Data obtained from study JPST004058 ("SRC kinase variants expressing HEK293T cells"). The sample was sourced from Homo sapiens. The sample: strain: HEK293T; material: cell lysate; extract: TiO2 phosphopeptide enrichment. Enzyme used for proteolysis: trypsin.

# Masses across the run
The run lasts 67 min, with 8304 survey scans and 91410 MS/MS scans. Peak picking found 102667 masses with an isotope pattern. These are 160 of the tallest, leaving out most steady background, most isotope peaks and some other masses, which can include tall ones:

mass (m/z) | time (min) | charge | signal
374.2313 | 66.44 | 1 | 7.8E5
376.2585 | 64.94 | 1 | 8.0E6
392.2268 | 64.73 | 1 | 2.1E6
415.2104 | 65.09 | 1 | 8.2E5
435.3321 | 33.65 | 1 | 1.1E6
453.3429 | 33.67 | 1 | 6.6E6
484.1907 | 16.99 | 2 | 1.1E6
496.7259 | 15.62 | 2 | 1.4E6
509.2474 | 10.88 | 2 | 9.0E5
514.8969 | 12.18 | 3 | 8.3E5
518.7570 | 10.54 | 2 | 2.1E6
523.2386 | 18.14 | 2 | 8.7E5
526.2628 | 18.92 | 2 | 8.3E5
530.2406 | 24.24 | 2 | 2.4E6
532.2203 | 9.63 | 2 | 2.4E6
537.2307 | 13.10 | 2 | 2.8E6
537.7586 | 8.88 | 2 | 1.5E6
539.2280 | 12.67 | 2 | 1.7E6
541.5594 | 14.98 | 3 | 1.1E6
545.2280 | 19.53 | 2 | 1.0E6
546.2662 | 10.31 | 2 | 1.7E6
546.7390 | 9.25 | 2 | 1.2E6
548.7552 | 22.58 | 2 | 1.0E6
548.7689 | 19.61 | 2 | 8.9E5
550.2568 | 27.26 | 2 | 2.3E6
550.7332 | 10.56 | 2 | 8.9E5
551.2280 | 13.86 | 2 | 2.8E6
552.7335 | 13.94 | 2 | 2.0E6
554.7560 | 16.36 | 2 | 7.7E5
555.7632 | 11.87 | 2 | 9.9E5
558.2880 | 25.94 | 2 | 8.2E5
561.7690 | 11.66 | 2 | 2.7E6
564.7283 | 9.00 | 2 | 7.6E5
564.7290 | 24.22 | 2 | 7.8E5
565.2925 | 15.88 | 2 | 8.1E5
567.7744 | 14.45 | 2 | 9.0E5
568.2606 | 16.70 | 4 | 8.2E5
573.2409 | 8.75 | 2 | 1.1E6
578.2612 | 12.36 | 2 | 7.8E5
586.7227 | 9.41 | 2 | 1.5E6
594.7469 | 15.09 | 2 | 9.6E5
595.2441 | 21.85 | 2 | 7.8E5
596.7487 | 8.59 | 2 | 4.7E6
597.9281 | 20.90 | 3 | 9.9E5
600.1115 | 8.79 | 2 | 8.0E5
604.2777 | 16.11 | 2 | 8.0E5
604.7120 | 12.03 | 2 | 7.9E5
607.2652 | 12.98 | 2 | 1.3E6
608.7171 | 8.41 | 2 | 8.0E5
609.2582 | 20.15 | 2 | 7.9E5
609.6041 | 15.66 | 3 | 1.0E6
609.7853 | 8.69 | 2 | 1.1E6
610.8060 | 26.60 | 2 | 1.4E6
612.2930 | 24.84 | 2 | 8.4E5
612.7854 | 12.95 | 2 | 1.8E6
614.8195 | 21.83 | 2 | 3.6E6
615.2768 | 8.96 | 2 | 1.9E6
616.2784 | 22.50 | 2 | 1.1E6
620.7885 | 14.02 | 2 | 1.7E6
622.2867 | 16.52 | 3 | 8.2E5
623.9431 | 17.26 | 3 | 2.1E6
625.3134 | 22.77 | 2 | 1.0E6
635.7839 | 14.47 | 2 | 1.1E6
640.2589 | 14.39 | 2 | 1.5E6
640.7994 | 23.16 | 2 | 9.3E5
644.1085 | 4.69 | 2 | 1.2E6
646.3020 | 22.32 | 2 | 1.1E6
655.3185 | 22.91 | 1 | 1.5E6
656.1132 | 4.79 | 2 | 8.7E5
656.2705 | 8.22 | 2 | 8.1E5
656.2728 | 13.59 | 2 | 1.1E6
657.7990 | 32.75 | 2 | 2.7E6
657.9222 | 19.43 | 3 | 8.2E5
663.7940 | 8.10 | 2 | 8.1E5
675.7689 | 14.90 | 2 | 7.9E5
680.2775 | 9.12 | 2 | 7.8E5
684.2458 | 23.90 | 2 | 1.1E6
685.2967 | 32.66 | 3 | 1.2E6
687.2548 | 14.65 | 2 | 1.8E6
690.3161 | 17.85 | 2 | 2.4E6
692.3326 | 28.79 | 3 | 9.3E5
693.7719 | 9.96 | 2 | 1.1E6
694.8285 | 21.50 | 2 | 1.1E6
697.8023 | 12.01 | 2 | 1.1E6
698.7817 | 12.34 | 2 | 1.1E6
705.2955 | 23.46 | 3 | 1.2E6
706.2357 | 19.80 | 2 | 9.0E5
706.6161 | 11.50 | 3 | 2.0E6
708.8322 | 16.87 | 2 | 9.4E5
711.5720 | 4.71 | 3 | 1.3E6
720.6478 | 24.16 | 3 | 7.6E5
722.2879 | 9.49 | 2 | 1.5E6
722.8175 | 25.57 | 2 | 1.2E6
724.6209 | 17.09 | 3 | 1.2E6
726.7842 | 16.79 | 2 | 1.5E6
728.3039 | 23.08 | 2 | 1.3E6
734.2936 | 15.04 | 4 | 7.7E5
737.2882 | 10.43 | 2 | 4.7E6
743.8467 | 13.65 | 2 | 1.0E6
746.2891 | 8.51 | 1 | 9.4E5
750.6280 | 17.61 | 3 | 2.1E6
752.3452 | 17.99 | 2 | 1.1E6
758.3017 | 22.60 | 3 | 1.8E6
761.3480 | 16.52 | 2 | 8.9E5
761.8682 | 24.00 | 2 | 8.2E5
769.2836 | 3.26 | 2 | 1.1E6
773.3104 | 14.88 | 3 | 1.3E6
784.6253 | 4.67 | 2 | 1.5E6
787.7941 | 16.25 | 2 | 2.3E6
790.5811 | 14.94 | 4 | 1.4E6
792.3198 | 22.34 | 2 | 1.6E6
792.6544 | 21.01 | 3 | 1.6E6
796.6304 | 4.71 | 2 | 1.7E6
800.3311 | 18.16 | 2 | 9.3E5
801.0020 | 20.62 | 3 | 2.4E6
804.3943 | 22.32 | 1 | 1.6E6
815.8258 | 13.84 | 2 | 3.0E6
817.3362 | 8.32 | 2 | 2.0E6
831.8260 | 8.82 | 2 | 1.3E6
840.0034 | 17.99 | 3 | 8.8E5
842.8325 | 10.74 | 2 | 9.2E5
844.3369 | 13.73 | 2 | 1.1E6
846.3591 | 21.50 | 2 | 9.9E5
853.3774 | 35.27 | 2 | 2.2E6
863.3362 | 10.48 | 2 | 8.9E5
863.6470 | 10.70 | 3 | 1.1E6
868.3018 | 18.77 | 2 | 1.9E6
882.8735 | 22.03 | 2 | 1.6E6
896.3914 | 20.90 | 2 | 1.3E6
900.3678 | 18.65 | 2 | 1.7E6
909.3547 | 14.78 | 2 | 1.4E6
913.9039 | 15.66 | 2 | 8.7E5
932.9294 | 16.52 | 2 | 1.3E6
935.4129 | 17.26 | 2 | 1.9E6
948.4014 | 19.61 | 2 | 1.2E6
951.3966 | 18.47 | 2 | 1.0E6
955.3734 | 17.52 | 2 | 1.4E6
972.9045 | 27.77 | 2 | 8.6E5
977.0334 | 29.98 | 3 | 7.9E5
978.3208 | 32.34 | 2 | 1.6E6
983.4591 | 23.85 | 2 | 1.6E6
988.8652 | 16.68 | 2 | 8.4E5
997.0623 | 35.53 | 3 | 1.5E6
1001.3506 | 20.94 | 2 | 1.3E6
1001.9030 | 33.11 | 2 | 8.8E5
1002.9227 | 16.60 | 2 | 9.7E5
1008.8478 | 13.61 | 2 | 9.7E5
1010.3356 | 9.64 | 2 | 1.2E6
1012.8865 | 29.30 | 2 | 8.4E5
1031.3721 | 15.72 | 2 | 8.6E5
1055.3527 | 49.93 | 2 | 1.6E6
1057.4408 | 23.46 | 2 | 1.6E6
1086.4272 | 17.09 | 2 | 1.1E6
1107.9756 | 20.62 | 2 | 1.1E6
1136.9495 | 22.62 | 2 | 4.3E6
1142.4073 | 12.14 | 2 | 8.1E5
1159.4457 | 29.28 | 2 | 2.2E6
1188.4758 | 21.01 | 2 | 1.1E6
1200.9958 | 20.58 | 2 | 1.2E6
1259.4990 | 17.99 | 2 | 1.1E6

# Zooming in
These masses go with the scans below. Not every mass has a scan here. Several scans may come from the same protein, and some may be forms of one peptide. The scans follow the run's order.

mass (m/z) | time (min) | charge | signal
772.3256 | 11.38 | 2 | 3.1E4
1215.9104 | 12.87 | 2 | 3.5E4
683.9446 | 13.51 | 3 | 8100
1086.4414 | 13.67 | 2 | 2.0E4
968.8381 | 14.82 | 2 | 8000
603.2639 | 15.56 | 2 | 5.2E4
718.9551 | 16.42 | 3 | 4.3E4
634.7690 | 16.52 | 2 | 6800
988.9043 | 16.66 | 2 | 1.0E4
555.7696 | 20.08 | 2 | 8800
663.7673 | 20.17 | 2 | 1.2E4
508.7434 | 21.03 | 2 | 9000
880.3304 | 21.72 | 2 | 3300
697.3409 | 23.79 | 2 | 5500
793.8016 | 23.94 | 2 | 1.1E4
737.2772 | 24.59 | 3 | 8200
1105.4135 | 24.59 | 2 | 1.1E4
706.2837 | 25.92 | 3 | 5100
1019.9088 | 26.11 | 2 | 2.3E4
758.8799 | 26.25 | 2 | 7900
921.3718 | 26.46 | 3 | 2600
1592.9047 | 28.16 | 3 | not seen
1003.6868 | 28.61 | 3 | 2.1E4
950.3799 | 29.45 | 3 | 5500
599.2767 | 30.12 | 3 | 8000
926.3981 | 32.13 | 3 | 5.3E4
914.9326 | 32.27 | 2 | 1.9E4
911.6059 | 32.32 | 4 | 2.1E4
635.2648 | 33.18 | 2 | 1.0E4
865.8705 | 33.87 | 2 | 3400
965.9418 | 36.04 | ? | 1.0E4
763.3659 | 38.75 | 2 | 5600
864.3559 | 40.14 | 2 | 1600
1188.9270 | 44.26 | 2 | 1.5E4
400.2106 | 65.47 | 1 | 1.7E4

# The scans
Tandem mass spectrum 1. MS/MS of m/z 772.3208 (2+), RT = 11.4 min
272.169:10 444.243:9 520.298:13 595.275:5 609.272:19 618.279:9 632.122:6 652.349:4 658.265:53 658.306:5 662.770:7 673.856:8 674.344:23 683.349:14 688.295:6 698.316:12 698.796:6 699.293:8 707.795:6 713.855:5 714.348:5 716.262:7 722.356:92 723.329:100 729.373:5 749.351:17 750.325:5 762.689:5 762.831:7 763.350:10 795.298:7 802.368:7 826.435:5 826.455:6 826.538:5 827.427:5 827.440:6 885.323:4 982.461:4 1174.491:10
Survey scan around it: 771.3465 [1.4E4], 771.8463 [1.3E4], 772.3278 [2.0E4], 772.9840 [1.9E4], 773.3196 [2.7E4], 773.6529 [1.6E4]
Candidate peptides:
1) VEPSSQS[Phospho]PGRS[Phospho]PR (confidence 70%)
2) VEPSS[Phospho]QSPGRS[Phospho]PR (confidence 10%)
3) VEPS[Phospho]SQSPGRS[Phospho]PR (confidence 10%)
The site of the modification is ambiguous.
From: ELKS/Rab6-interacting/CAST family member 1 (ERC1, Q8IUD2)
Annotation for the leading candidate: 595.28 is y4 | 609.27 is y11-H3PO4^2 | 658.27 is y11^2 | 723.33 is prec-H3PO4^2 | 749.35 is y6 | 795.30 is b7 | 1174.49 is b11-H3PO4

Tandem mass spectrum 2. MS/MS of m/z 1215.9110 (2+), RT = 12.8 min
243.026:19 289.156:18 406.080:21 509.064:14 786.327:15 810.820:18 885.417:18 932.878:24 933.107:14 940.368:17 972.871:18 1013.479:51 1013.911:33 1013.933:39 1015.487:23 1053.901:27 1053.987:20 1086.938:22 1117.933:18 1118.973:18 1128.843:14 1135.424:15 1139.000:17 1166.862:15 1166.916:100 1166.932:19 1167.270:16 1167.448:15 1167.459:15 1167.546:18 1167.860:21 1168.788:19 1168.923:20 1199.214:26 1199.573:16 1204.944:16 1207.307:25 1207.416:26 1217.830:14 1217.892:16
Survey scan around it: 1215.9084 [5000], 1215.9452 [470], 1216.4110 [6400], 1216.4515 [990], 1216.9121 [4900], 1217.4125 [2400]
Candidate peptides: unassigned

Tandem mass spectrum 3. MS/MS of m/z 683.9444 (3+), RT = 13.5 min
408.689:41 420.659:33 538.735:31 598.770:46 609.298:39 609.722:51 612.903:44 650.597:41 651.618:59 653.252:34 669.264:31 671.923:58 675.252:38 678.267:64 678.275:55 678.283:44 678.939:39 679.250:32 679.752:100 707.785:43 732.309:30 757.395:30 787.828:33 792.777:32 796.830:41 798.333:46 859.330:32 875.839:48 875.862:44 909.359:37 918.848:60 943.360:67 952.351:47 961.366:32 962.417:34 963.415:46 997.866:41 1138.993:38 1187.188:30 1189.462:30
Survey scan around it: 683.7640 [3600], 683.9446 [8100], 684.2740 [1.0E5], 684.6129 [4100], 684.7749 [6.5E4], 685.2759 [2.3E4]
Candidate peptides:
1) TLY[Phospho]EHYSGGESHNSSSSK (confidence 60%)
2) T[Phospho]LYEHYSGGESHNSSSSK (confidence 20%)
The site of the modification is ambiguous.
From: Dual specificity protein kinase TTK (TTK, P33981), if the peptide is right
Annotation for the leading candidate: 538.74 is y11^2 | 678.27 is prec-NH3^3 | 732.31 is y14^2 | 787.83 is y15-H2O^2 | 796.83 is y15^2 | 943.36 is b17-H2O^2 | 952.35 is b17^2 | 962.42 is y9

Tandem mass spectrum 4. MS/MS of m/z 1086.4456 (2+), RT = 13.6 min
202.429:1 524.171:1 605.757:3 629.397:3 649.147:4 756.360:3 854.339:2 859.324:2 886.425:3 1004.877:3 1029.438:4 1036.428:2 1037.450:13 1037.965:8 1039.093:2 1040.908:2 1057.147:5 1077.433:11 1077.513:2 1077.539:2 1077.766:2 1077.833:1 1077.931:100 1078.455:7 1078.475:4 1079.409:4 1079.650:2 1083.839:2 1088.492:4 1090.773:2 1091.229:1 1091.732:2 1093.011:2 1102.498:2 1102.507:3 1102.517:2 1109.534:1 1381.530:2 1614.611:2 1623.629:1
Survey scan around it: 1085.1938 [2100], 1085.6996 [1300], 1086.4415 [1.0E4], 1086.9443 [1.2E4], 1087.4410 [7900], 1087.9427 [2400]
Candidate peptides:
1) QRGSETDT[Phospho]DSEIHESASDK (confidence 25%)
2) QRGSET[Phospho]DTDSEIHESASDK (confidence 25%)
3) QRGS[Phospho]ETDTDSEIHESASDK (confidence 10%)
The site of the modification is ambiguous.
From: Protein PRRC2C (PRRC2C, Q9Y520), if the peptide is right
Annotation for the leading candidate: 886.43 is y8 | 1004.88 is b18-NH3^2 | 1037.45 is prec-H3PO4^2 | 1077.43 is prec-H2O^2 | 1077.93 is prec-NH3^2 | 1102.50 is y10 | 1381.53 is b12-H2O | 1614.61 is y14

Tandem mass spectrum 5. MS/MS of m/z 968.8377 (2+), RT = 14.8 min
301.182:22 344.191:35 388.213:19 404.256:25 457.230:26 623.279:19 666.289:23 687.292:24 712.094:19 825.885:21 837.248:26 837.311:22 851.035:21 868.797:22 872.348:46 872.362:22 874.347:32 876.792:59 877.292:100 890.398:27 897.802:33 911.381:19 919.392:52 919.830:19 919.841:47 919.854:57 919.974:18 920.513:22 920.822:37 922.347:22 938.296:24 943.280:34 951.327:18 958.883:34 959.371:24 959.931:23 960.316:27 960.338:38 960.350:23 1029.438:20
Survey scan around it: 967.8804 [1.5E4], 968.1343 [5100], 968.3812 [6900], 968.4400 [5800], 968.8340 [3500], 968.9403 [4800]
Candidate peptides:
1) S[Phospho]PHSDVGC[Carbamidomethyl]SS[Phospho]DEDGTVK (confidence 20%)
2) SPHSDVGC[Carbamidomethyl]S[Phospho]S[Phospho]DEDGTVK (confidence 15%)
3) S[Phospho]PHSDVGC[Carbamidomethyl]S[Phospho]SDEDGTVK (confidence 10%)
The site of the modification is ambiguous.
From: Inactive tyrosine-protein kinase transmembrane receptor ROR1 (ROR1, Q01973), if the peptide is right
Annotation for the leading candidate: 404.26 is y4 | 837.25 is b15-H2O^2 | 919.39 is y9-H3PO4 | 919.85 is prec-H3PO4^2 | 960.32 is prec-NH3^2

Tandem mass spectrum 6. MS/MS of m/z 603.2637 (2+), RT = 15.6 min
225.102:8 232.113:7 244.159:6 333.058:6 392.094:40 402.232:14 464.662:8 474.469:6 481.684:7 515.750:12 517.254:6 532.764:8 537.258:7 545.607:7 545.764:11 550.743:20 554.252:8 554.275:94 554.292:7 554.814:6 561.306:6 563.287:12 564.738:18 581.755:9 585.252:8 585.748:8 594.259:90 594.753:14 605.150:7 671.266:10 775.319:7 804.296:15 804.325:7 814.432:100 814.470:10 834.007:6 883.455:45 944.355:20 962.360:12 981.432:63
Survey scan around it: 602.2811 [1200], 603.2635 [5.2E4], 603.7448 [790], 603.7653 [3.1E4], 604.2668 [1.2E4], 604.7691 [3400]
Candidate peptides:
1) SHS[Phospho]PSIDGTPK (confidence 99%)
From: Poly(A) polymerase gamma (PAPOLG, Q9BWT3)
Annotation: 225.10 is b2 | 392.09 is b3 | 402.23 is y4 | 481.68 is b9^2 | 517.25 is y5 | 550.74 is y10-H2O^2 | 554.28 is prec-H3PO4^2 | 594.26 is prec-H2O^2 | 594.75 is prec-NH3^2 | 671.27 is b6-H2O | 804.30 is b7 | 814.43 is y8 | 883.46 is y9-H3PO4 | 944.36 is b9-H2O | 962.36 is b9 | 981.43 is y9

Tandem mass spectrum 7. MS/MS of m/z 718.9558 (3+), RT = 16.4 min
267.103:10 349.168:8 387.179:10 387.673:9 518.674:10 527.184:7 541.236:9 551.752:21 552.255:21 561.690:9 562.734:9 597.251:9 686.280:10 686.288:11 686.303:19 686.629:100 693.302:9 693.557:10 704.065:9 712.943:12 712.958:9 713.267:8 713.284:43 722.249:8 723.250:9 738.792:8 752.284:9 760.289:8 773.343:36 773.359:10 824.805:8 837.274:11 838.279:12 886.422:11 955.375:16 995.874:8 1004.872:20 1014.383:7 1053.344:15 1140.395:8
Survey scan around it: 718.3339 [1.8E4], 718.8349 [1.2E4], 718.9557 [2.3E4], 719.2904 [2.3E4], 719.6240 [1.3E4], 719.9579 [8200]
Candidate peptides:
1) [Gln->pyro-Glu]-QRGSET[Phospho]DTDSEIHESASDK (confidence 75%)
2) [Gln->pyro-Glu]-QRGS[Phospho]ETDTDSEIHESASDK (confidence 20%)
The site of the modification is ambiguous.
From: Protein PRRC2C (PRRC2C, Q9Y520)
Annotation for the leading candidate: 349.17 is y3 | 387.18 is y7^2 | 518.67 is b9-NH3^2 | 527.18 is b9^2 | 541.24 is b5 | 551.75 is y10^2 | 552.26 is y10^2 13C | 561.69 is b10-H2O^2 | 686.29 is prec-H3PO4^3 | 712.94 is prec-H2O^3 | 713.28 is prec-NH3^3 | 722.25 is b6 | 760.29 is b13^2 | 773.34 is y7 | 824.81 is b14^2 | 837.27 is b7 | 886.42 is y8 | 955.38 is b9-H3PO4 | 995.87 is b18-H2O^2 | 1004.87 is b18^2 | 1053.34 is b9 | 1140.40 is b10

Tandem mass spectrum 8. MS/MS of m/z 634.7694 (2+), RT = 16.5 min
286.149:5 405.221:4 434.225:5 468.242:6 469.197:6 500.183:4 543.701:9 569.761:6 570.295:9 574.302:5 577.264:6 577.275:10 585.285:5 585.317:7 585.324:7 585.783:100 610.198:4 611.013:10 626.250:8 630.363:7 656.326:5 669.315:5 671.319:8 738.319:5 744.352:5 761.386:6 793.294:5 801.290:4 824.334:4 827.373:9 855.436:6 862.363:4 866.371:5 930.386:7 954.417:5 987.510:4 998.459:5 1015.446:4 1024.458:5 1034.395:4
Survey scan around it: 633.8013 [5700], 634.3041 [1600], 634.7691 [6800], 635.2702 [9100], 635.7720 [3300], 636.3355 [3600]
Candidate peptides:
1) REFS[Phospho]GGSYSAK (confidence 55%)
2) REFSGGS[Phospho]YSAK (confidence 40%)
The site of the modification is ambiguous.
From: Serine/threonine-protein kinase MRCK alpha (CDC42BPA, Q5VT25)
Annotation for the leading candidate: 286.15 is b2 | 405.22 is a3 | 468.24 is y4 | 585.78 is prec-H3PO4^2 | 626.25 is prec-NH3^2 | 669.32 is y7 | 801.29 is b7 | 866.37 is b8-H3PO4 | 1024.46 is b10-H3PO4

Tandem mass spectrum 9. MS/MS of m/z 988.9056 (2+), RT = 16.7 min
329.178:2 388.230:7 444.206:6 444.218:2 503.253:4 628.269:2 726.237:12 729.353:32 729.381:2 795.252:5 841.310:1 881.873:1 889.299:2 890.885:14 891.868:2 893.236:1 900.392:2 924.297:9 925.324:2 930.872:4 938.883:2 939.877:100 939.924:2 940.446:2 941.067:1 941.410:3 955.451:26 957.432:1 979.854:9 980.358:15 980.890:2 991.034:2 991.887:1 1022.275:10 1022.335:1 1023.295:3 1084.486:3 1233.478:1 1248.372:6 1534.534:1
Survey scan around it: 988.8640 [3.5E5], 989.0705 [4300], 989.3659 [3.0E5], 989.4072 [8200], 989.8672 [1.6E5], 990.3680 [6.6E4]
Candidate peptides:
1) KAEWEVDPDY[Phospho]C[Carbamidomethyl]EEVK (confidence 60%)
From: Extracellular serine/threonine protein kinase FAM20C (FAM20C, Q8IXL6), if the peptide is right
Annotation: 329.18 is b3 | 889.30 is y6-H2O | 939.92 is prec-H3PO4^2 | 955.45 is b8 | 1022.34 is y7

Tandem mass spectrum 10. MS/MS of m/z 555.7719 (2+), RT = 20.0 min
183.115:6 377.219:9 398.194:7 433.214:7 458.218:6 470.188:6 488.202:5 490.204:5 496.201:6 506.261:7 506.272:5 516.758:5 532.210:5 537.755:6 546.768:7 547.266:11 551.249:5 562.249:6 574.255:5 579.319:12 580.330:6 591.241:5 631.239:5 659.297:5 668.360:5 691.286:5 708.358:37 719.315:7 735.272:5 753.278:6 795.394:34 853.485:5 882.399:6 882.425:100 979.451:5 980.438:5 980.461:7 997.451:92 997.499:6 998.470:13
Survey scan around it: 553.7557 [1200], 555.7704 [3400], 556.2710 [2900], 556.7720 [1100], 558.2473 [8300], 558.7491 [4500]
Candidate peptides:
1) LDSSETTMVK (confidence 99%)
From: SUMO-activating enzyme subunit 1 (SAE1, Q9UBE0)
Annotation: 377.22 is y3 | 398.19 is y7^2 | 433.21 is internal TTMV | 546.77 is prec-H2O^2 | 547.27 is prec-NH3^2 | 579.32 is y5 | 708.36 is y6 | 795.39 is y7 | 882.43 is y8 | 979.45 is y9-H2O | 980.44 is y9-NH3 | 997.45 is y9

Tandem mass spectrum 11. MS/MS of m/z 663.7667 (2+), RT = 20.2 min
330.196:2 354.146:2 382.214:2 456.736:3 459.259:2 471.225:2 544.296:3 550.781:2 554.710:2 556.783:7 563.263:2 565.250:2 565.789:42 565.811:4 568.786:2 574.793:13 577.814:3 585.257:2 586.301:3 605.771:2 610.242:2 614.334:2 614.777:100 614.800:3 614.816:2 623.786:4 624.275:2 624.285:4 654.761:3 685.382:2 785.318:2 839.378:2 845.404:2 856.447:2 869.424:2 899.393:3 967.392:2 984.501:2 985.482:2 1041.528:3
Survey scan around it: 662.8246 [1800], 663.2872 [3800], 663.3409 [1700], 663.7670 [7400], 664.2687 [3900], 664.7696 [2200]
Candidate peptides:
1) AFS[Phospho]RGGS[Phospho]LESR (confidence 60%)
2) AFS[Phospho]RGGSLES[Phospho]R (confidence 25%)
The site of the modification is ambiguous.
From: Proline and serine-rich protein 2 (PROSER2, Q86WR7)
Annotation for the leading candidate: 554.71 is y9^2 | 614.78 is prec-H3PO4^2 | 654.76 is prec-H2O^2 | 785.32 is y7 | 967.39 is b9-H3PO4

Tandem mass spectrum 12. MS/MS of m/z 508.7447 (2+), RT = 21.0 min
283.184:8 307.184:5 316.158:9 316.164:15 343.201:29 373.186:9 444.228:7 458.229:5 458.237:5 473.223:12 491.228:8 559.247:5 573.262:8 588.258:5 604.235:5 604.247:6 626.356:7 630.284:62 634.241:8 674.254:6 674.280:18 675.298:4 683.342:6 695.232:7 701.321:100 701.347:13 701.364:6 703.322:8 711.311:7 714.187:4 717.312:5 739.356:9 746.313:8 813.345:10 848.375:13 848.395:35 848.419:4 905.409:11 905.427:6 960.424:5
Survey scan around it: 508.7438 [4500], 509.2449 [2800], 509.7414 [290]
Candidate peptides: unassigned

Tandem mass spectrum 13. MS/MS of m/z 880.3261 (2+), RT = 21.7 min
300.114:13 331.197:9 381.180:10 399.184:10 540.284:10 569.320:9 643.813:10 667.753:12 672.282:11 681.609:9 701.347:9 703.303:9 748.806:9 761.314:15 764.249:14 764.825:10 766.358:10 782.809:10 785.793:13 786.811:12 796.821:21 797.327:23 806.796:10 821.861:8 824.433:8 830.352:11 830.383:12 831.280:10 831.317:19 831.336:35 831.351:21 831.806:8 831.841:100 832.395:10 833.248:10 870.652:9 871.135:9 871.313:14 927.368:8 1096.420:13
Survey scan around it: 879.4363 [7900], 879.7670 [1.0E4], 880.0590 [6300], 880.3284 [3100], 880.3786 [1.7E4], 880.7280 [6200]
Candidate peptides:
1) S[Phospho]PRDPDANWDS[Phospho]PSR (confidence 50%)
2) S[Phospho]PRDPDANWDSPS[Phospho]R (confidence 10%)
The site of the modification is ambiguous.
From: AF4/FMR2 family member 4 (AFF4, Q9UHB7), if the peptide is right
Annotation for the leading candidate: 796.82 is y13^2 | 797.33 is y13^2 13C | 831.34 is prec-H3PO4^2 | 871.31 is prec-H2O^2

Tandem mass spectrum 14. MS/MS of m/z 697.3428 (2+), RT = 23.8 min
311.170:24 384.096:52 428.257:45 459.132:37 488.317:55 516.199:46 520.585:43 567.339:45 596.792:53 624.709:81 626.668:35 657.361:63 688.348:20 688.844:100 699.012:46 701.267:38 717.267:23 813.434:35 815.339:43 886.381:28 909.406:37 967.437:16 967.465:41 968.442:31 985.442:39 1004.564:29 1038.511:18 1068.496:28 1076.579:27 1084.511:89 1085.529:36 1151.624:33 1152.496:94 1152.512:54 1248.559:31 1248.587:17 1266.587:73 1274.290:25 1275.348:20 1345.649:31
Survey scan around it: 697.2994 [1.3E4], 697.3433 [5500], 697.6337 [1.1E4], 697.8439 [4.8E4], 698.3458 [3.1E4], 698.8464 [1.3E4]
Candidate peptides:
1) KIGEGTY[Phospho]GVVYK (confidence 99%)
From: Cyclin-dependent kinase 1 (CDK1, P06493) (or a close relative)
Annotation: 428.26 is b4 | 459.13 is internal GTY[Phospho]G | 688.35 is prec-H2O^2 | 886.38 is b8 | 909.41 is y7 | 967.44 is b9-H2O | 985.44 is b9 | 1084.51 is b10 | 1152.50 is y10 | 1248.56 is y11-NH3

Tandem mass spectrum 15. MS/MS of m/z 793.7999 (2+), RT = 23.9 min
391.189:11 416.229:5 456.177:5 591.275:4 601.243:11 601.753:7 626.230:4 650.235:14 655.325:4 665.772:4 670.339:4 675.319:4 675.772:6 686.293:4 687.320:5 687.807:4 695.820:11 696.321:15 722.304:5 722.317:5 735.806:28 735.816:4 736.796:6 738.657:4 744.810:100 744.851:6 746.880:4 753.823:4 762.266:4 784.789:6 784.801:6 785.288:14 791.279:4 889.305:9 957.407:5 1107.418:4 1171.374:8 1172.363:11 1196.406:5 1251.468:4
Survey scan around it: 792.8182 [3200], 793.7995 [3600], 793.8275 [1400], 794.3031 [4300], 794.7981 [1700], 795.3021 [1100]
Candidate peptides:
1) WTKPSS[Phospho]FS[Phospho]DSER (confidence 70%)
2) WTKPS[Phospho]SFS[Phospho]DSER (confidence 10%)
The site of the modification is ambiguous.
From: LEM domain-containing protein 2 (LEMD2, Q8NC56), if the peptide is right
Annotation for the leading candidate: 391.19 is y3 | 416.23 is b3 | 601.24 is y10-H3PO4^2 | 650.24 is y10^2 | 722.32 is y6-H3PO4 | 744.81 is prec-H3PO4^2 | 784.79 is prec-H2O^2 | 785.29 is prec-NH3^2 | 889.31 is y7-H3PO4 | 1171.37 is y9 | 1196.41 is b9

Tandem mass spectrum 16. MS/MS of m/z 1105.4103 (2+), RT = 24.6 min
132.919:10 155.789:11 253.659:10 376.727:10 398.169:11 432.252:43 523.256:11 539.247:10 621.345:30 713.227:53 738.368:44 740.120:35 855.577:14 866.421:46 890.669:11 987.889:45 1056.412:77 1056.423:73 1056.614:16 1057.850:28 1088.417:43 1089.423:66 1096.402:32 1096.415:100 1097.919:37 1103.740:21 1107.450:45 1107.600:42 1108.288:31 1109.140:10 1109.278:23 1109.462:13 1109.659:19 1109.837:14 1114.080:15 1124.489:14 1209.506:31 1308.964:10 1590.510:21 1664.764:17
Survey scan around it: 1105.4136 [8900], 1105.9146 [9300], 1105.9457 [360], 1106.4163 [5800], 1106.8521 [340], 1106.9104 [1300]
Candidate peptides:
1) MLGEDS[Phospho]DEEEEMDTSERK (confidence 85%)
From: Kanadaptin (SLC4A1AP, Q9BWU0)
Annotation: 432.25 is y3 | 713.23 is b6 | 866.42 is y7 | 1056.42 is prec-H3PO4^2 | 1096.40 is prec-H2O^2 | 1107.45 is y9-NH3 | 1124.49 is y9 | 1590.51 is b13

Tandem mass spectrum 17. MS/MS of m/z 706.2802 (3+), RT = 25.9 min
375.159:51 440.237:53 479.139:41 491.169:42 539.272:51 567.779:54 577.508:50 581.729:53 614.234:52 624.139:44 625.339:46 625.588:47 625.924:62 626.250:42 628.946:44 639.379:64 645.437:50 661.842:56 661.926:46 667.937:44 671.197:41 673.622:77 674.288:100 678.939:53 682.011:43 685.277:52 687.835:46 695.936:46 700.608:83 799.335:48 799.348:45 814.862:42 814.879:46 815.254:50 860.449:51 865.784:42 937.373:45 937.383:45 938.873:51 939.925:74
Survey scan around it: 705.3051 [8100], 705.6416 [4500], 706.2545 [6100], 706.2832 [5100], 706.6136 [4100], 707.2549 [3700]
Candidate peptides:
1) DQM[Oxidation]EGS[Phospho]PNSSESFEHIAR (confidence 25%)
2) DQM[Oxidation]EGSPNSSES[Phospho]FEHIAR (confidence 15%)
3) DQM[Oxidation]EGSPNSS[Phospho]ESFEHIAR (confidence 10%)
4) DQM[Oxidation]EGSPNS[Phospho]SESFEHIAR (confidence 10%)
The site of the modification is ambiguous.
From: Protein PRRC2C (PRRC2C, Q9Y520), if the peptide is right
Annotation for the leading candidate: 625.34 is y5 | 667.94 is y17^3 | 673.62 is prec-H3PO4^3 | 700.61 is prec-NH3^3 | 799.34 is y14^2 | 814.86 is y15-H3PO4^2 | 937.37 is y16^2

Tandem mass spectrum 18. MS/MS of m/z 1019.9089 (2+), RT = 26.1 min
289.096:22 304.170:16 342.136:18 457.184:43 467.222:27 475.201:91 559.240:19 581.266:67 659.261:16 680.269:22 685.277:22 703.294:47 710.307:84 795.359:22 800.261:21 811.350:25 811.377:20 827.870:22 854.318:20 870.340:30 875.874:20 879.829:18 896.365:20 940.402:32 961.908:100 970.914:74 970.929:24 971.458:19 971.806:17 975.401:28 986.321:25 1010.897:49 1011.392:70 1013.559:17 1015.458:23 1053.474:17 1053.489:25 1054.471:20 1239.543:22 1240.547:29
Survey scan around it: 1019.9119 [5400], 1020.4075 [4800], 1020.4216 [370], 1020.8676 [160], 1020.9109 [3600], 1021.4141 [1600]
Candidate peptides:
1) C[Carbamidomethyl]QSVSS[Phospho]AGELETENYER (confidence 60%)
2) C[Carbamidomethyl]QSVS[Phospho]SAGELETENYER (confidence 30%)
3) C[Carbamidomethyl]QS[Phospho]VSSAGELETENYER (confidence 10%)
The site of the modification is ambiguous.
From: Trimethylguanosine synthase (TGS1, Q96RS0)
Annotation for the leading candidate: 289.10 is b2 | 457.18 is b4-H2O | 467.22 is y3 | 475.20 is b4 | 581.27 is y4 | 710.31 is y5 | 800.26 is b7 | 811.35 is y6 | 875.87 is y15^2 | 940.40 is y7 | 970.91 is prec-H3PO4^2 | 986.32 is b9 | 1010.90 is prec-H2O^2 | 1011.39 is prec-NH3^2 | 1053.49 is y8 | 1239.54 is y10 | 1240.55 is y10 13C

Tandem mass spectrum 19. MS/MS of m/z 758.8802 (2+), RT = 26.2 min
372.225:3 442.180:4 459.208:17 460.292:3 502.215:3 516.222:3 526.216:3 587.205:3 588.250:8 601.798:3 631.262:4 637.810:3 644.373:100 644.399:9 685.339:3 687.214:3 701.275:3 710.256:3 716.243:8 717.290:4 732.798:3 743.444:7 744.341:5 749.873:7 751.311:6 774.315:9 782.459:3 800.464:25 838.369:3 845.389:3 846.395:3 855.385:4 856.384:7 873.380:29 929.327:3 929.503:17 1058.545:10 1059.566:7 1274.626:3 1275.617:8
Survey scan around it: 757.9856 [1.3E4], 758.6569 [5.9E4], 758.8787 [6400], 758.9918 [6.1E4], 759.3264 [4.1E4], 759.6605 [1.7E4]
Candidate peptides:
1) LESEEEGVPSTAIR (confidence 99%)
From: Cyclin-dependent kinase 1 (CDK1, P06493)
Annotation: 372.23 is y7^2 | 459.21 is b4 | 460.29 is y4 | 588.25 is b5 | 637.81 is y12^2 | 644.37 is y6 | 717.29 is b6 | 743.44 is y7 | 749.87 is prec-H2O^2 | 774.32 is b7 | 782.46 is y8-H2O | 800.46 is y8 | 845.39 is a8 | 846.40 is a8 13C | 855.39 is b8-H2O | 873.38 is b8 | 929.50 is y9 | 1058.55 is y10 | 1274.63 is y12

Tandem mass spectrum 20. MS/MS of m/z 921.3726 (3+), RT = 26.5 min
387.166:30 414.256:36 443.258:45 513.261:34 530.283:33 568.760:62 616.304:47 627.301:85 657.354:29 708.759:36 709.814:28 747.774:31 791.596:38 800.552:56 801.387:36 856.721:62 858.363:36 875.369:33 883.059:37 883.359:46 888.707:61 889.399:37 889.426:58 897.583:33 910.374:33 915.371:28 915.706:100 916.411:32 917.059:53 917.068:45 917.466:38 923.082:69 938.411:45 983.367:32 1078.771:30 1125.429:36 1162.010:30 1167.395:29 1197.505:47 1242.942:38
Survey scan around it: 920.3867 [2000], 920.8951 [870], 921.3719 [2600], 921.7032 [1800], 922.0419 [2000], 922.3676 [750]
Candidate peptides:
1) RQPMPS[Phospho]PSEGSLSS[Phospho]GGMDQGSDAPAR (confidence 20%)
2) RQPMPS[Phospho]PSEGSLS[Phospho]SGGMDQGSDAPAR (confidence 10%)
3) RQPMPSPS[Phospho]EGSLSS[Phospho]GGMDQGSDAPAR (confidence 10%)
4) RQPMPSPSEGS[Phospho]LSS[Phospho]GGMDQGSDAPAR (confidence 5%)
The site of the modification is ambiguous.
From: Serine/threonine-protein kinase MRCK alpha (CDC42BPA, Q5VT25), if the peptide is right
Annotation for the leading candidate: 513.26 is b4 | 568.76 is b11-H3PO4^2 | 616.30 is y6 | 801.39 is y8 | 888.71 is prec-H3PO4^3 | 915.37 is prec-H2O^3 | 915.71 is prec-NH3^3 | 916.41 is y9 | 1125.43 is y22^2

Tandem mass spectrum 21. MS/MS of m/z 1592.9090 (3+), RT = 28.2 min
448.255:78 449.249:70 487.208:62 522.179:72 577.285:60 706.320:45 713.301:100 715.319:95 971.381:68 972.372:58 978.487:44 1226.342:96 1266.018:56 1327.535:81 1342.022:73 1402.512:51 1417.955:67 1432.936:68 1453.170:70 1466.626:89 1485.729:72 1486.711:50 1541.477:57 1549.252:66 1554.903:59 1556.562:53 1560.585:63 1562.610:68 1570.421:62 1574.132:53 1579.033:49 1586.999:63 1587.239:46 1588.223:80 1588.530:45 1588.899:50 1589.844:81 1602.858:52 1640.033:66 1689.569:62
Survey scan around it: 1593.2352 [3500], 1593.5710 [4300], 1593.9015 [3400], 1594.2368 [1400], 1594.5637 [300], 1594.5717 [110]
Candidate peptides:
1) VEEEPEEEPEET[Phospho]AEDTTEDTEQDEDEEMDVGT[Phospho]DEEEETAK (confidence 15%)
2) VEEEPEEEPEETAEDT[Phospho]TEDTEQDEDEEMDVGT[Phospho]DEEEETAK (confidence 15%)
3) VEEEPEEEPEETAEDTT[Phospho]EDTEQDEDEEMDVGT[Phospho]DEEEETAK (confidence 15%)
4) VEEEPEEEPEETAEDTTEDT[Phospho]EQDEDEEMDVGT[Phospho]DEEEETAK (confidence 10%)
The site of the modification is ambiguous.
From: Endoplasmin (HSP90B1, P14625), if the peptide is right
Annotation for the leading candidate: 487.21 is b4 | 577.29 is y5 | 706.32 is y6 | 713.30 is b6 | 971.38 is b8 | 1402.51 is y12 | 1560.59 is b13-H2O | 1587.24 is prec-NH3^3

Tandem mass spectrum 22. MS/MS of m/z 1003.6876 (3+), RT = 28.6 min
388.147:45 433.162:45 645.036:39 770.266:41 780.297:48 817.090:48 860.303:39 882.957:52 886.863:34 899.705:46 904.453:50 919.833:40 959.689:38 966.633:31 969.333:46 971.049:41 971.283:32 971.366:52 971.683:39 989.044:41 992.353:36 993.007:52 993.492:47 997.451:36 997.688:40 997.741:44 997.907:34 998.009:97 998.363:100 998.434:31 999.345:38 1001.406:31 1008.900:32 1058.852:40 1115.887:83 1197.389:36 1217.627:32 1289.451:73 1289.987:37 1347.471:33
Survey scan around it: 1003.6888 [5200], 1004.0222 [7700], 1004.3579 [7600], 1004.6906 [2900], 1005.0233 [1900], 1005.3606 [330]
Candidate peptides:
1) EGMNPSYDEY[Phospho]ADSDEDQHDAY[Phospho]LER (confidence 35%)
2) EGMNPSY[Phospho]DEY[Phospho]ADSDEDQHDAYLER (confidence 5%)
3) EGMNPSY[Phospho]DEYADSDEDQHDAY[Phospho]LER (confidence 5%)
The site of the modification is ambiguous.
From: FACT complex subunit SSRP1 (SSRP1, Q08945), if the peptide is right
Annotation for the leading candidate: 997.69 is prec-H2O^3 | 998.01 is prec-NH3^3 | 1115.89 is y17^2 | 1197.39 is y18^2 | 1289.45 is y20^2

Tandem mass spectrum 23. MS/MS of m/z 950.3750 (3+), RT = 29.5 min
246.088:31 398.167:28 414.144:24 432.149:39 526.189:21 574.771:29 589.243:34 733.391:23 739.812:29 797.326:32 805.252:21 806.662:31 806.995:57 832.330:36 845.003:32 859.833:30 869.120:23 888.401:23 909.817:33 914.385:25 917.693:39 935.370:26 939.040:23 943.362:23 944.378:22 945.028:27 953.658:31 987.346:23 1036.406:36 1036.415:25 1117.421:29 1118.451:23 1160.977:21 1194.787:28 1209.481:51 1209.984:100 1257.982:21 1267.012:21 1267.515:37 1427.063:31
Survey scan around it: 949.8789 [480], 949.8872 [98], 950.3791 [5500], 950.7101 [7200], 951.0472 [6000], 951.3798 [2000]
Candidate peptides:
1) EGMNPSYDEYADSDEDQHDAYLER (confidence 60%)
From: FACT complex subunit SSRP1 (SSRP1, Q08945), if the peptide is right
Annotation: 414.14 is b4-H2O | 432.15 is b4 | 832.33 is y14^2 | 944.38 is prec-H2O^3 | 1117.42 is y18^2 | 1160.98 is y19^2 | 1209.48 is y20^2 | 1209.98 is y20^2 13C | 1257.98 is y21-NH3^2

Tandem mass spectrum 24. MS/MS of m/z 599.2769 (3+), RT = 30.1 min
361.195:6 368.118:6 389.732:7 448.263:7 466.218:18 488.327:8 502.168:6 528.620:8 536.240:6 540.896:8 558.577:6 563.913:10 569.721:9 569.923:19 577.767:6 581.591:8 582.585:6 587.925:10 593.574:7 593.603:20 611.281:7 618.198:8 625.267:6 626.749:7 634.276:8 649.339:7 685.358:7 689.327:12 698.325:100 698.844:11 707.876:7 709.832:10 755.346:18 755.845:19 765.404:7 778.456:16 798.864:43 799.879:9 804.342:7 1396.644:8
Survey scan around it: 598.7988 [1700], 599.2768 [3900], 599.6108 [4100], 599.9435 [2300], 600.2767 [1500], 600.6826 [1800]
Candidate peptides:
1) AQSNPY[Phospho]YNGPHLNLK (confidence 60%)
2) AQSNPYY[Phospho]NGPHLNLK (confidence 25%)
The site of the modification is ambiguous.
From: LIM domain only protein 7 (LMO7, Q8WWI1)
Annotation for the leading candidate: 389.73 is y7^2 | 593.60 is prec-NH3^3 | 618.20 is internal NPY[Phospho]Y | 698.33 is y11^2 | 755.35 is y12^2 | 755.85 is y12^2 13C | 778.46 is y7 | 798.86 is y13^2

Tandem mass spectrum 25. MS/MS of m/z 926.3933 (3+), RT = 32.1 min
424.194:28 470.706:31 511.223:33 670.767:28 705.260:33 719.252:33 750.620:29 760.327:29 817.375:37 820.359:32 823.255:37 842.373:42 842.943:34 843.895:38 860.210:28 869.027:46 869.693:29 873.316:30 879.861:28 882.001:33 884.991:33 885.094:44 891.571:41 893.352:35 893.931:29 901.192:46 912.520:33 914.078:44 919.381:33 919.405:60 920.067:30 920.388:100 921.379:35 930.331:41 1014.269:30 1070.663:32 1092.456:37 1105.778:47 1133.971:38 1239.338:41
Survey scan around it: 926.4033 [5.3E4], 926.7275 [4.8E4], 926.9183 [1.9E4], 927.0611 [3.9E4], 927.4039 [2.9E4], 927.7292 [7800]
Candidate peptides:
1) TAHNSEADLEESFNEHELEPSS[Phospho]PK (confidence 30%)
2) TAHNSEADLEESFNEHELEPS[Phospho]SPK (confidence 20%)
3) TAHNSEADLEES[Phospho]FNEHELEPSSPK (confidence 5%)
The site of the modification is ambiguous.
From: PHD finger protein 6 (PHF6, Q8IWS0), if the peptide is right
Annotation for the leading candidate: 424.19 is b4 | 511.22 is b5 | 820.36 is y7-NH3 | 869.03 is y22^3 | 920.39 is prec-H2O^3 | 1133.97 is y19^2

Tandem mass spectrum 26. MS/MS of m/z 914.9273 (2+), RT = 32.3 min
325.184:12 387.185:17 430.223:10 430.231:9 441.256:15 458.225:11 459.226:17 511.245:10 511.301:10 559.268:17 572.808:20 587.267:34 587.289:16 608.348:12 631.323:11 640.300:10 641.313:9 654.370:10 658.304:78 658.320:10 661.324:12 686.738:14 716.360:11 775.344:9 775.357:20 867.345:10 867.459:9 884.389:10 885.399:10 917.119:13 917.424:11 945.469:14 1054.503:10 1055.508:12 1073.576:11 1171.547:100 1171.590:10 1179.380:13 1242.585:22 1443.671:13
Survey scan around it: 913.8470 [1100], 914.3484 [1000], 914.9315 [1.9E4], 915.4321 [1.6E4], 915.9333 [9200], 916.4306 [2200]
Candidate peptides:
1) DSALAEAPEGLS[Phospho]PAPPAR (confidence 90%)
From: Ubiquitin carboxyl-terminal hydrolase 42 (USP42, Q9H9J4)
Annotation: 387.19 is b4 | 430.23 is a5 | 458.23 is b5 | 511.30 is y5 | 559.27 is a6 | 572.81 is y12-H3PO4^2 | 587.27 is b6 | 608.35 is y6 | 640.30 is b7-H2O | 658.30 is b7 | 775.34 is y7 | 884.39 is b9 | 885.40 is b9 13C | 945.47 is y9 | 1054.50 is b11 | 1055.51 is b11 13C | 1073.58 is y11-H3PO4 | 1171.55 is y11 | 1242.59 is y12

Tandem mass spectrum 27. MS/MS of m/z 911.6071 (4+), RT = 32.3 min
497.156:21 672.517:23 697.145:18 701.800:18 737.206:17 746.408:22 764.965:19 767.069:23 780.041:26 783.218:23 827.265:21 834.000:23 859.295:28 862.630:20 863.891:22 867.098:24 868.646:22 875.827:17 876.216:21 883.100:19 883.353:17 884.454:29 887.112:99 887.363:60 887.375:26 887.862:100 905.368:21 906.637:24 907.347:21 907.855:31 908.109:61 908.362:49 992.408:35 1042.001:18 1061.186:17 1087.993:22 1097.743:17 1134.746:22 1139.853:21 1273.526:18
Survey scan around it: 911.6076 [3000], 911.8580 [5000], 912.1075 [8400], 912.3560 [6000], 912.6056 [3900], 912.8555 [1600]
Candidate peptides: no peptide assigned

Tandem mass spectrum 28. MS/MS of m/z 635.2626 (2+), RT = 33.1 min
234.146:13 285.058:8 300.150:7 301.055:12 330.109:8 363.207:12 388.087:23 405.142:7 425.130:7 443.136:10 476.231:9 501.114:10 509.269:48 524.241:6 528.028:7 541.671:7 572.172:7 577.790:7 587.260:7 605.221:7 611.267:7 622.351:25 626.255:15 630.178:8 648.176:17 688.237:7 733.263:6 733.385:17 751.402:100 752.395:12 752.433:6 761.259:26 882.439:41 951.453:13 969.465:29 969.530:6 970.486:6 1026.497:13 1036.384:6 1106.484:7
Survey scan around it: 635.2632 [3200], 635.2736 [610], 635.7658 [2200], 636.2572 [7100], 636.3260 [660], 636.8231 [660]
Candidate peptides:
1) Y[Phospho]GSMEIFQSK (confidence 99%)
From: CWF19-like protein 2 (CWF19L2, Q2TBE0)
Annotation: 234.15 is y2 | 301.06 is b2 | 388.09 is b3 | 405.14 is internal GSME | 476.23 is y8-H2O^2 | 501.11 is b4-H2O | 509.27 is y4 | 622.35 is y5 | 626.26 is prec-H2O^2 | 648.18 is b5 | 733.26 is a6 | 733.39 is y6-H2O | 751.40 is y6 | 761.26 is b6 | 882.44 is y7 | 951.45 is y8-H2O | 969.47 is y8 | 1026.50 is y9 | 1036.38 is b8

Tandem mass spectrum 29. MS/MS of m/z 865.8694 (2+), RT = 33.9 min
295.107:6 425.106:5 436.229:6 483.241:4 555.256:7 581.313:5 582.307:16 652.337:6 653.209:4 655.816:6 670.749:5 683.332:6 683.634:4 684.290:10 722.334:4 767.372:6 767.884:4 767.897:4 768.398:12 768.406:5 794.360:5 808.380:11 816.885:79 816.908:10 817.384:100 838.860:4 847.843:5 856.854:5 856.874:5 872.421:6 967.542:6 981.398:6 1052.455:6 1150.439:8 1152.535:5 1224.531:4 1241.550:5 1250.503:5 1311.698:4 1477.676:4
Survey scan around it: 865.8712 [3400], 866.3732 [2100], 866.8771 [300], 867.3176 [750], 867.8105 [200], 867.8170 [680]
Candidate peptides:
1) HSSGIVADLS[Phospho]EQS[Phospho]LK (confidence 90%)
From: Protein phosphatase 1 regulatory subunit 7 (PPP1R7, Q15435)
Annotation: 425.11 is internal S[Phospho]EQ | 555.26 is y4 | 581.31 is b6 | 652.34 is b7 | 684.29 is y5 | 767.37 is b8 | 816.89 is prec-H3PO4^2 | 817.38 is prec-H3PO4^2 13C | 856.87 is prec-H2O^2 | 1052.46 is y9-H3PO4 | 1150.44 is y9

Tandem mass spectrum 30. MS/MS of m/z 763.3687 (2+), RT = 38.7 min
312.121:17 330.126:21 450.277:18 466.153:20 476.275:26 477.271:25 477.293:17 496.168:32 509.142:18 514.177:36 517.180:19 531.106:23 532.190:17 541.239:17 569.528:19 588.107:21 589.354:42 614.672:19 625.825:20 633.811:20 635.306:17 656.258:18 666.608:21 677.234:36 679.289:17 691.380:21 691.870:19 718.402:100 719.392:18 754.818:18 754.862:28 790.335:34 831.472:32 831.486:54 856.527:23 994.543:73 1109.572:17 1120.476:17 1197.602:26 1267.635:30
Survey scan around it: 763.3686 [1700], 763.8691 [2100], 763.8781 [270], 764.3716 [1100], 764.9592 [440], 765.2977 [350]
Candidate peptides:
1) EEASDYLELDTIK (confidence 99%)
From: Endoplasmin (HSP90B1, P14625)
Annotation: 312.12 is b3-H2O | 330.13 is b3 | 476.28 is y4 | 514.18 is b5-H2O | 532.19 is b5 | 589.35 is y5 | 677.23 is b6-H2O | 718.40 is y6 | 754.86 is prec-NH3^2 | 790.34 is b7-H2O | 831.49 is y7 | 994.54 is y8 | 1109.57 is y9 | 1267.64 is y11

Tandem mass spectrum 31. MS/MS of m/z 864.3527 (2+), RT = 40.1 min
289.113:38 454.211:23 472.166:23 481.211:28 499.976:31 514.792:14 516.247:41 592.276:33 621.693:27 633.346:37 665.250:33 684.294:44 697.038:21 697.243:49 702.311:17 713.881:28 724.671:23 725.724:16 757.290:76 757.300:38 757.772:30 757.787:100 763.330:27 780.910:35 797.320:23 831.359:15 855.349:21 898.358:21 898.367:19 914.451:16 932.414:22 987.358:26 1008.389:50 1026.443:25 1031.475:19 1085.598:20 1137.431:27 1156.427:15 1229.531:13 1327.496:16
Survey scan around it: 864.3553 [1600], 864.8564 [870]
Candidate peptides:
1) TIWDGEETVY[Phospho]C[Carbamidomethyl]FK (confidence 99%)
From: Homeobox protein SIX5 (SIX5, Q8N196) (or a close relative)
Annotation: 454.21 is y3 | 516.25 is b4 | 684.29 is b6-H2O | 697.24 is y4 | 702.31 is b6 | 757.29 is y11^2 | 757.79 is y11^2 13C | 831.36 is b7 | 855.35 is prec-H2O^2 | 1008.39 is y7-H2O | 1031.48 is b9 | 1137.43 is y8-H2O | 1327.50 is y10

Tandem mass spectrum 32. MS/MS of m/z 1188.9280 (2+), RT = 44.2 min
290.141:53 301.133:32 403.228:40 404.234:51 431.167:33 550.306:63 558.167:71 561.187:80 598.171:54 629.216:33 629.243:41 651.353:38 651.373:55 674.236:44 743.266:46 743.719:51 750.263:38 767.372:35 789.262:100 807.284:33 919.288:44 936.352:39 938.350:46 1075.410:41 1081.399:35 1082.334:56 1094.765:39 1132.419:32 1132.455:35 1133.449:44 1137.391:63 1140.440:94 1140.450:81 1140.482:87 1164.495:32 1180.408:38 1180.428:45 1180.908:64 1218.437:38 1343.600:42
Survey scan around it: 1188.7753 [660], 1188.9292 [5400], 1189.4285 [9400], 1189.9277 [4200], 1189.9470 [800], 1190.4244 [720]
Candidate peptides:
1) NWEDEDFYDS[Phospho]DDDTFLDR (confidence 65%)
2) NWEDEDFY[Phospho]DSDDDTFLDR (confidence 25%)
The site of the modification is ambiguous.
From: Kanadaptin (SLC4A1AP, Q9BWU0)
Annotation for the leading candidate: 290.14 is y2 | 301.13 is b2 | 403.23 is y3 | 550.31 is y4 | 651.35 is y5 | 674.24 is b5 | 789.26 is b6 | 936.35 is b7 | 1081.40 is b8-H2O | 1180.41 is prec-NH3^2 | 1180.91 is prec-NH3^2 13C

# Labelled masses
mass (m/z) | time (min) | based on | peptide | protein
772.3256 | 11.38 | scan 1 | VEPSSQS[Phospho]PGRS[Phospho]PR (site uncertain) | ERC1
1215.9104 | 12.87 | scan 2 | unknown | -
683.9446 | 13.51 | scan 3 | TLY[Phospho]EHYSGGESHNSSSSK (uncertain) | TTK, if the peptide is right
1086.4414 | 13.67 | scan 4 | QRGSETDT[Phospho]DSEIHESASDK (only a guess) | PRRC2C, if the peptide is right
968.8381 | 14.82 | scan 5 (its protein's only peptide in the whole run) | S[Phospho]PHSDVGC[Carbamidomethyl]SS[Phospho]DEDGTVK (only a guess) | ROR1, if the peptide is right (rests on one peptide)
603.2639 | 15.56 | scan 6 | SHS[Phospho]PSIDGTPK | PAPOLG
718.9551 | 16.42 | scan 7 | [Gln->pyro-Glu]-QRGSET[Phospho]DTDSEIHESASDK (site uncertain) | PRRC2C
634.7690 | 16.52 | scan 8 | REFS[Phospho]GGSYSAK (site uncertain) | CDC42BPA
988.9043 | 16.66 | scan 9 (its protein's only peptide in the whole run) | KAEWEVDPDY[Phospho]C[Carbamidomethyl]EEVK (uncertain) | FAM20C, if the peptide is right (rests on one peptide)
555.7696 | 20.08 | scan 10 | LDSSETTMVK | SAE1
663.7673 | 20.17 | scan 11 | AFS[Phospho]RGGS[Phospho]LESR (site uncertain) | PROSER2
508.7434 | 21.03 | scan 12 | unknown | -
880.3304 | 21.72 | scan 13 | S[Phospho]PRDPDANWDS[Phospho]PSR (uncertain) | AFF4, if the peptide is right
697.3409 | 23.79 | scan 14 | KIGEGTY[Phospho]GVVYK | CDK1 (or a close relative)
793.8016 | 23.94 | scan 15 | WTKPSS[Phospho]FS[Phospho]DSER (uncertain) | LEMD2, if the peptide is right
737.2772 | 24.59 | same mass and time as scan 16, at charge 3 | MLGEDS[Phospho]DEEEEMDTSERK | SLC4A1AP
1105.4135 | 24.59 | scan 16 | MLGEDS[Phospho]DEEEEMDTSERK | SLC4A1AP
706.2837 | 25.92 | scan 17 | DQM[Oxidation]EGS[Phospho]PNSSESFEHIAR (only a guess) | PRRC2C, if the peptide is right
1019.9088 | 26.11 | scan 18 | C[Carbamidomethyl]QSVSS[Phospho]AGELETENYER (site uncertain) | TGS1
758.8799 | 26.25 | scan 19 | LESEEEGVPSTAIR | CDK1
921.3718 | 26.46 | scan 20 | RQPMPS[Phospho]PSEGSLSS[Phospho]GGMDQGSDAPAR (only a guess) | CDC42BPA, if the peptide is right
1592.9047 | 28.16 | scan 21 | VEEEPEEEPEET[Phospho]AEDTTEDTEQDEDEEMDVGT[Phospho]DEEEETAK (only a guess) | HSP90B1, if the peptide is right
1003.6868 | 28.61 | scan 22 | EGMNPSYDEY[Phospho]ADSDEDQHDAY[Phospho]LER (only a guess) | SSRP1, if the peptide is right
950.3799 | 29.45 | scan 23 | EGMNPSYDEYADSDEDQHDAYLER (uncertain) | SSRP1, if the peptide is right
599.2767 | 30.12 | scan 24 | AQSNPY[Phospho]YNGPHLNLK (site uncertain) | LMO7
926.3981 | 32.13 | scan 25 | TAHNSEADLEESFNEHELEPSS[Phospho]PK (only a guess) | PHF6, if the peptide is right
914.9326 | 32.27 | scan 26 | DSALAEAPEGLS[Phospho]PAPPAR | USP42
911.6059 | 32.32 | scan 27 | unknown | -
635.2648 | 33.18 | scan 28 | Y[Phospho]GSMEIFQSK | CWF19L2
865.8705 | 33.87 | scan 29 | HSSGIVADLS[Phospho]EQS[Phospho]LK | PPP1R7
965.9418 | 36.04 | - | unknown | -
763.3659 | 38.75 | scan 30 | EEASDYLELDTIK | HSP90B1
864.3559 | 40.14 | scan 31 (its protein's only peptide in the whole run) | TIWDGEETVY[Phospho]C[Carbamidomethyl]FK | SIX5 (or a close relative) (rests on one peptide)
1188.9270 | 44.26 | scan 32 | NWEDEDFYDS[Phospho]DDDTFLDR (site uncertain) | SLC4A1AP
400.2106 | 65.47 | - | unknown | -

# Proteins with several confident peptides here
- Scans 14 and 19: 2 peptides of Cyclin-dependent kinase 1 (CDK1, P06493). These scans cover residues 9-20 and 37-50 of its 297 residues. 1 of the peptides could also come from a close relative.
- Scans 16 and 32: 2 peptides of Kanadaptin (SLC4A1AP, Q9BWU0). These scans cover residues 253-270 and 403-420 of its 742 residues.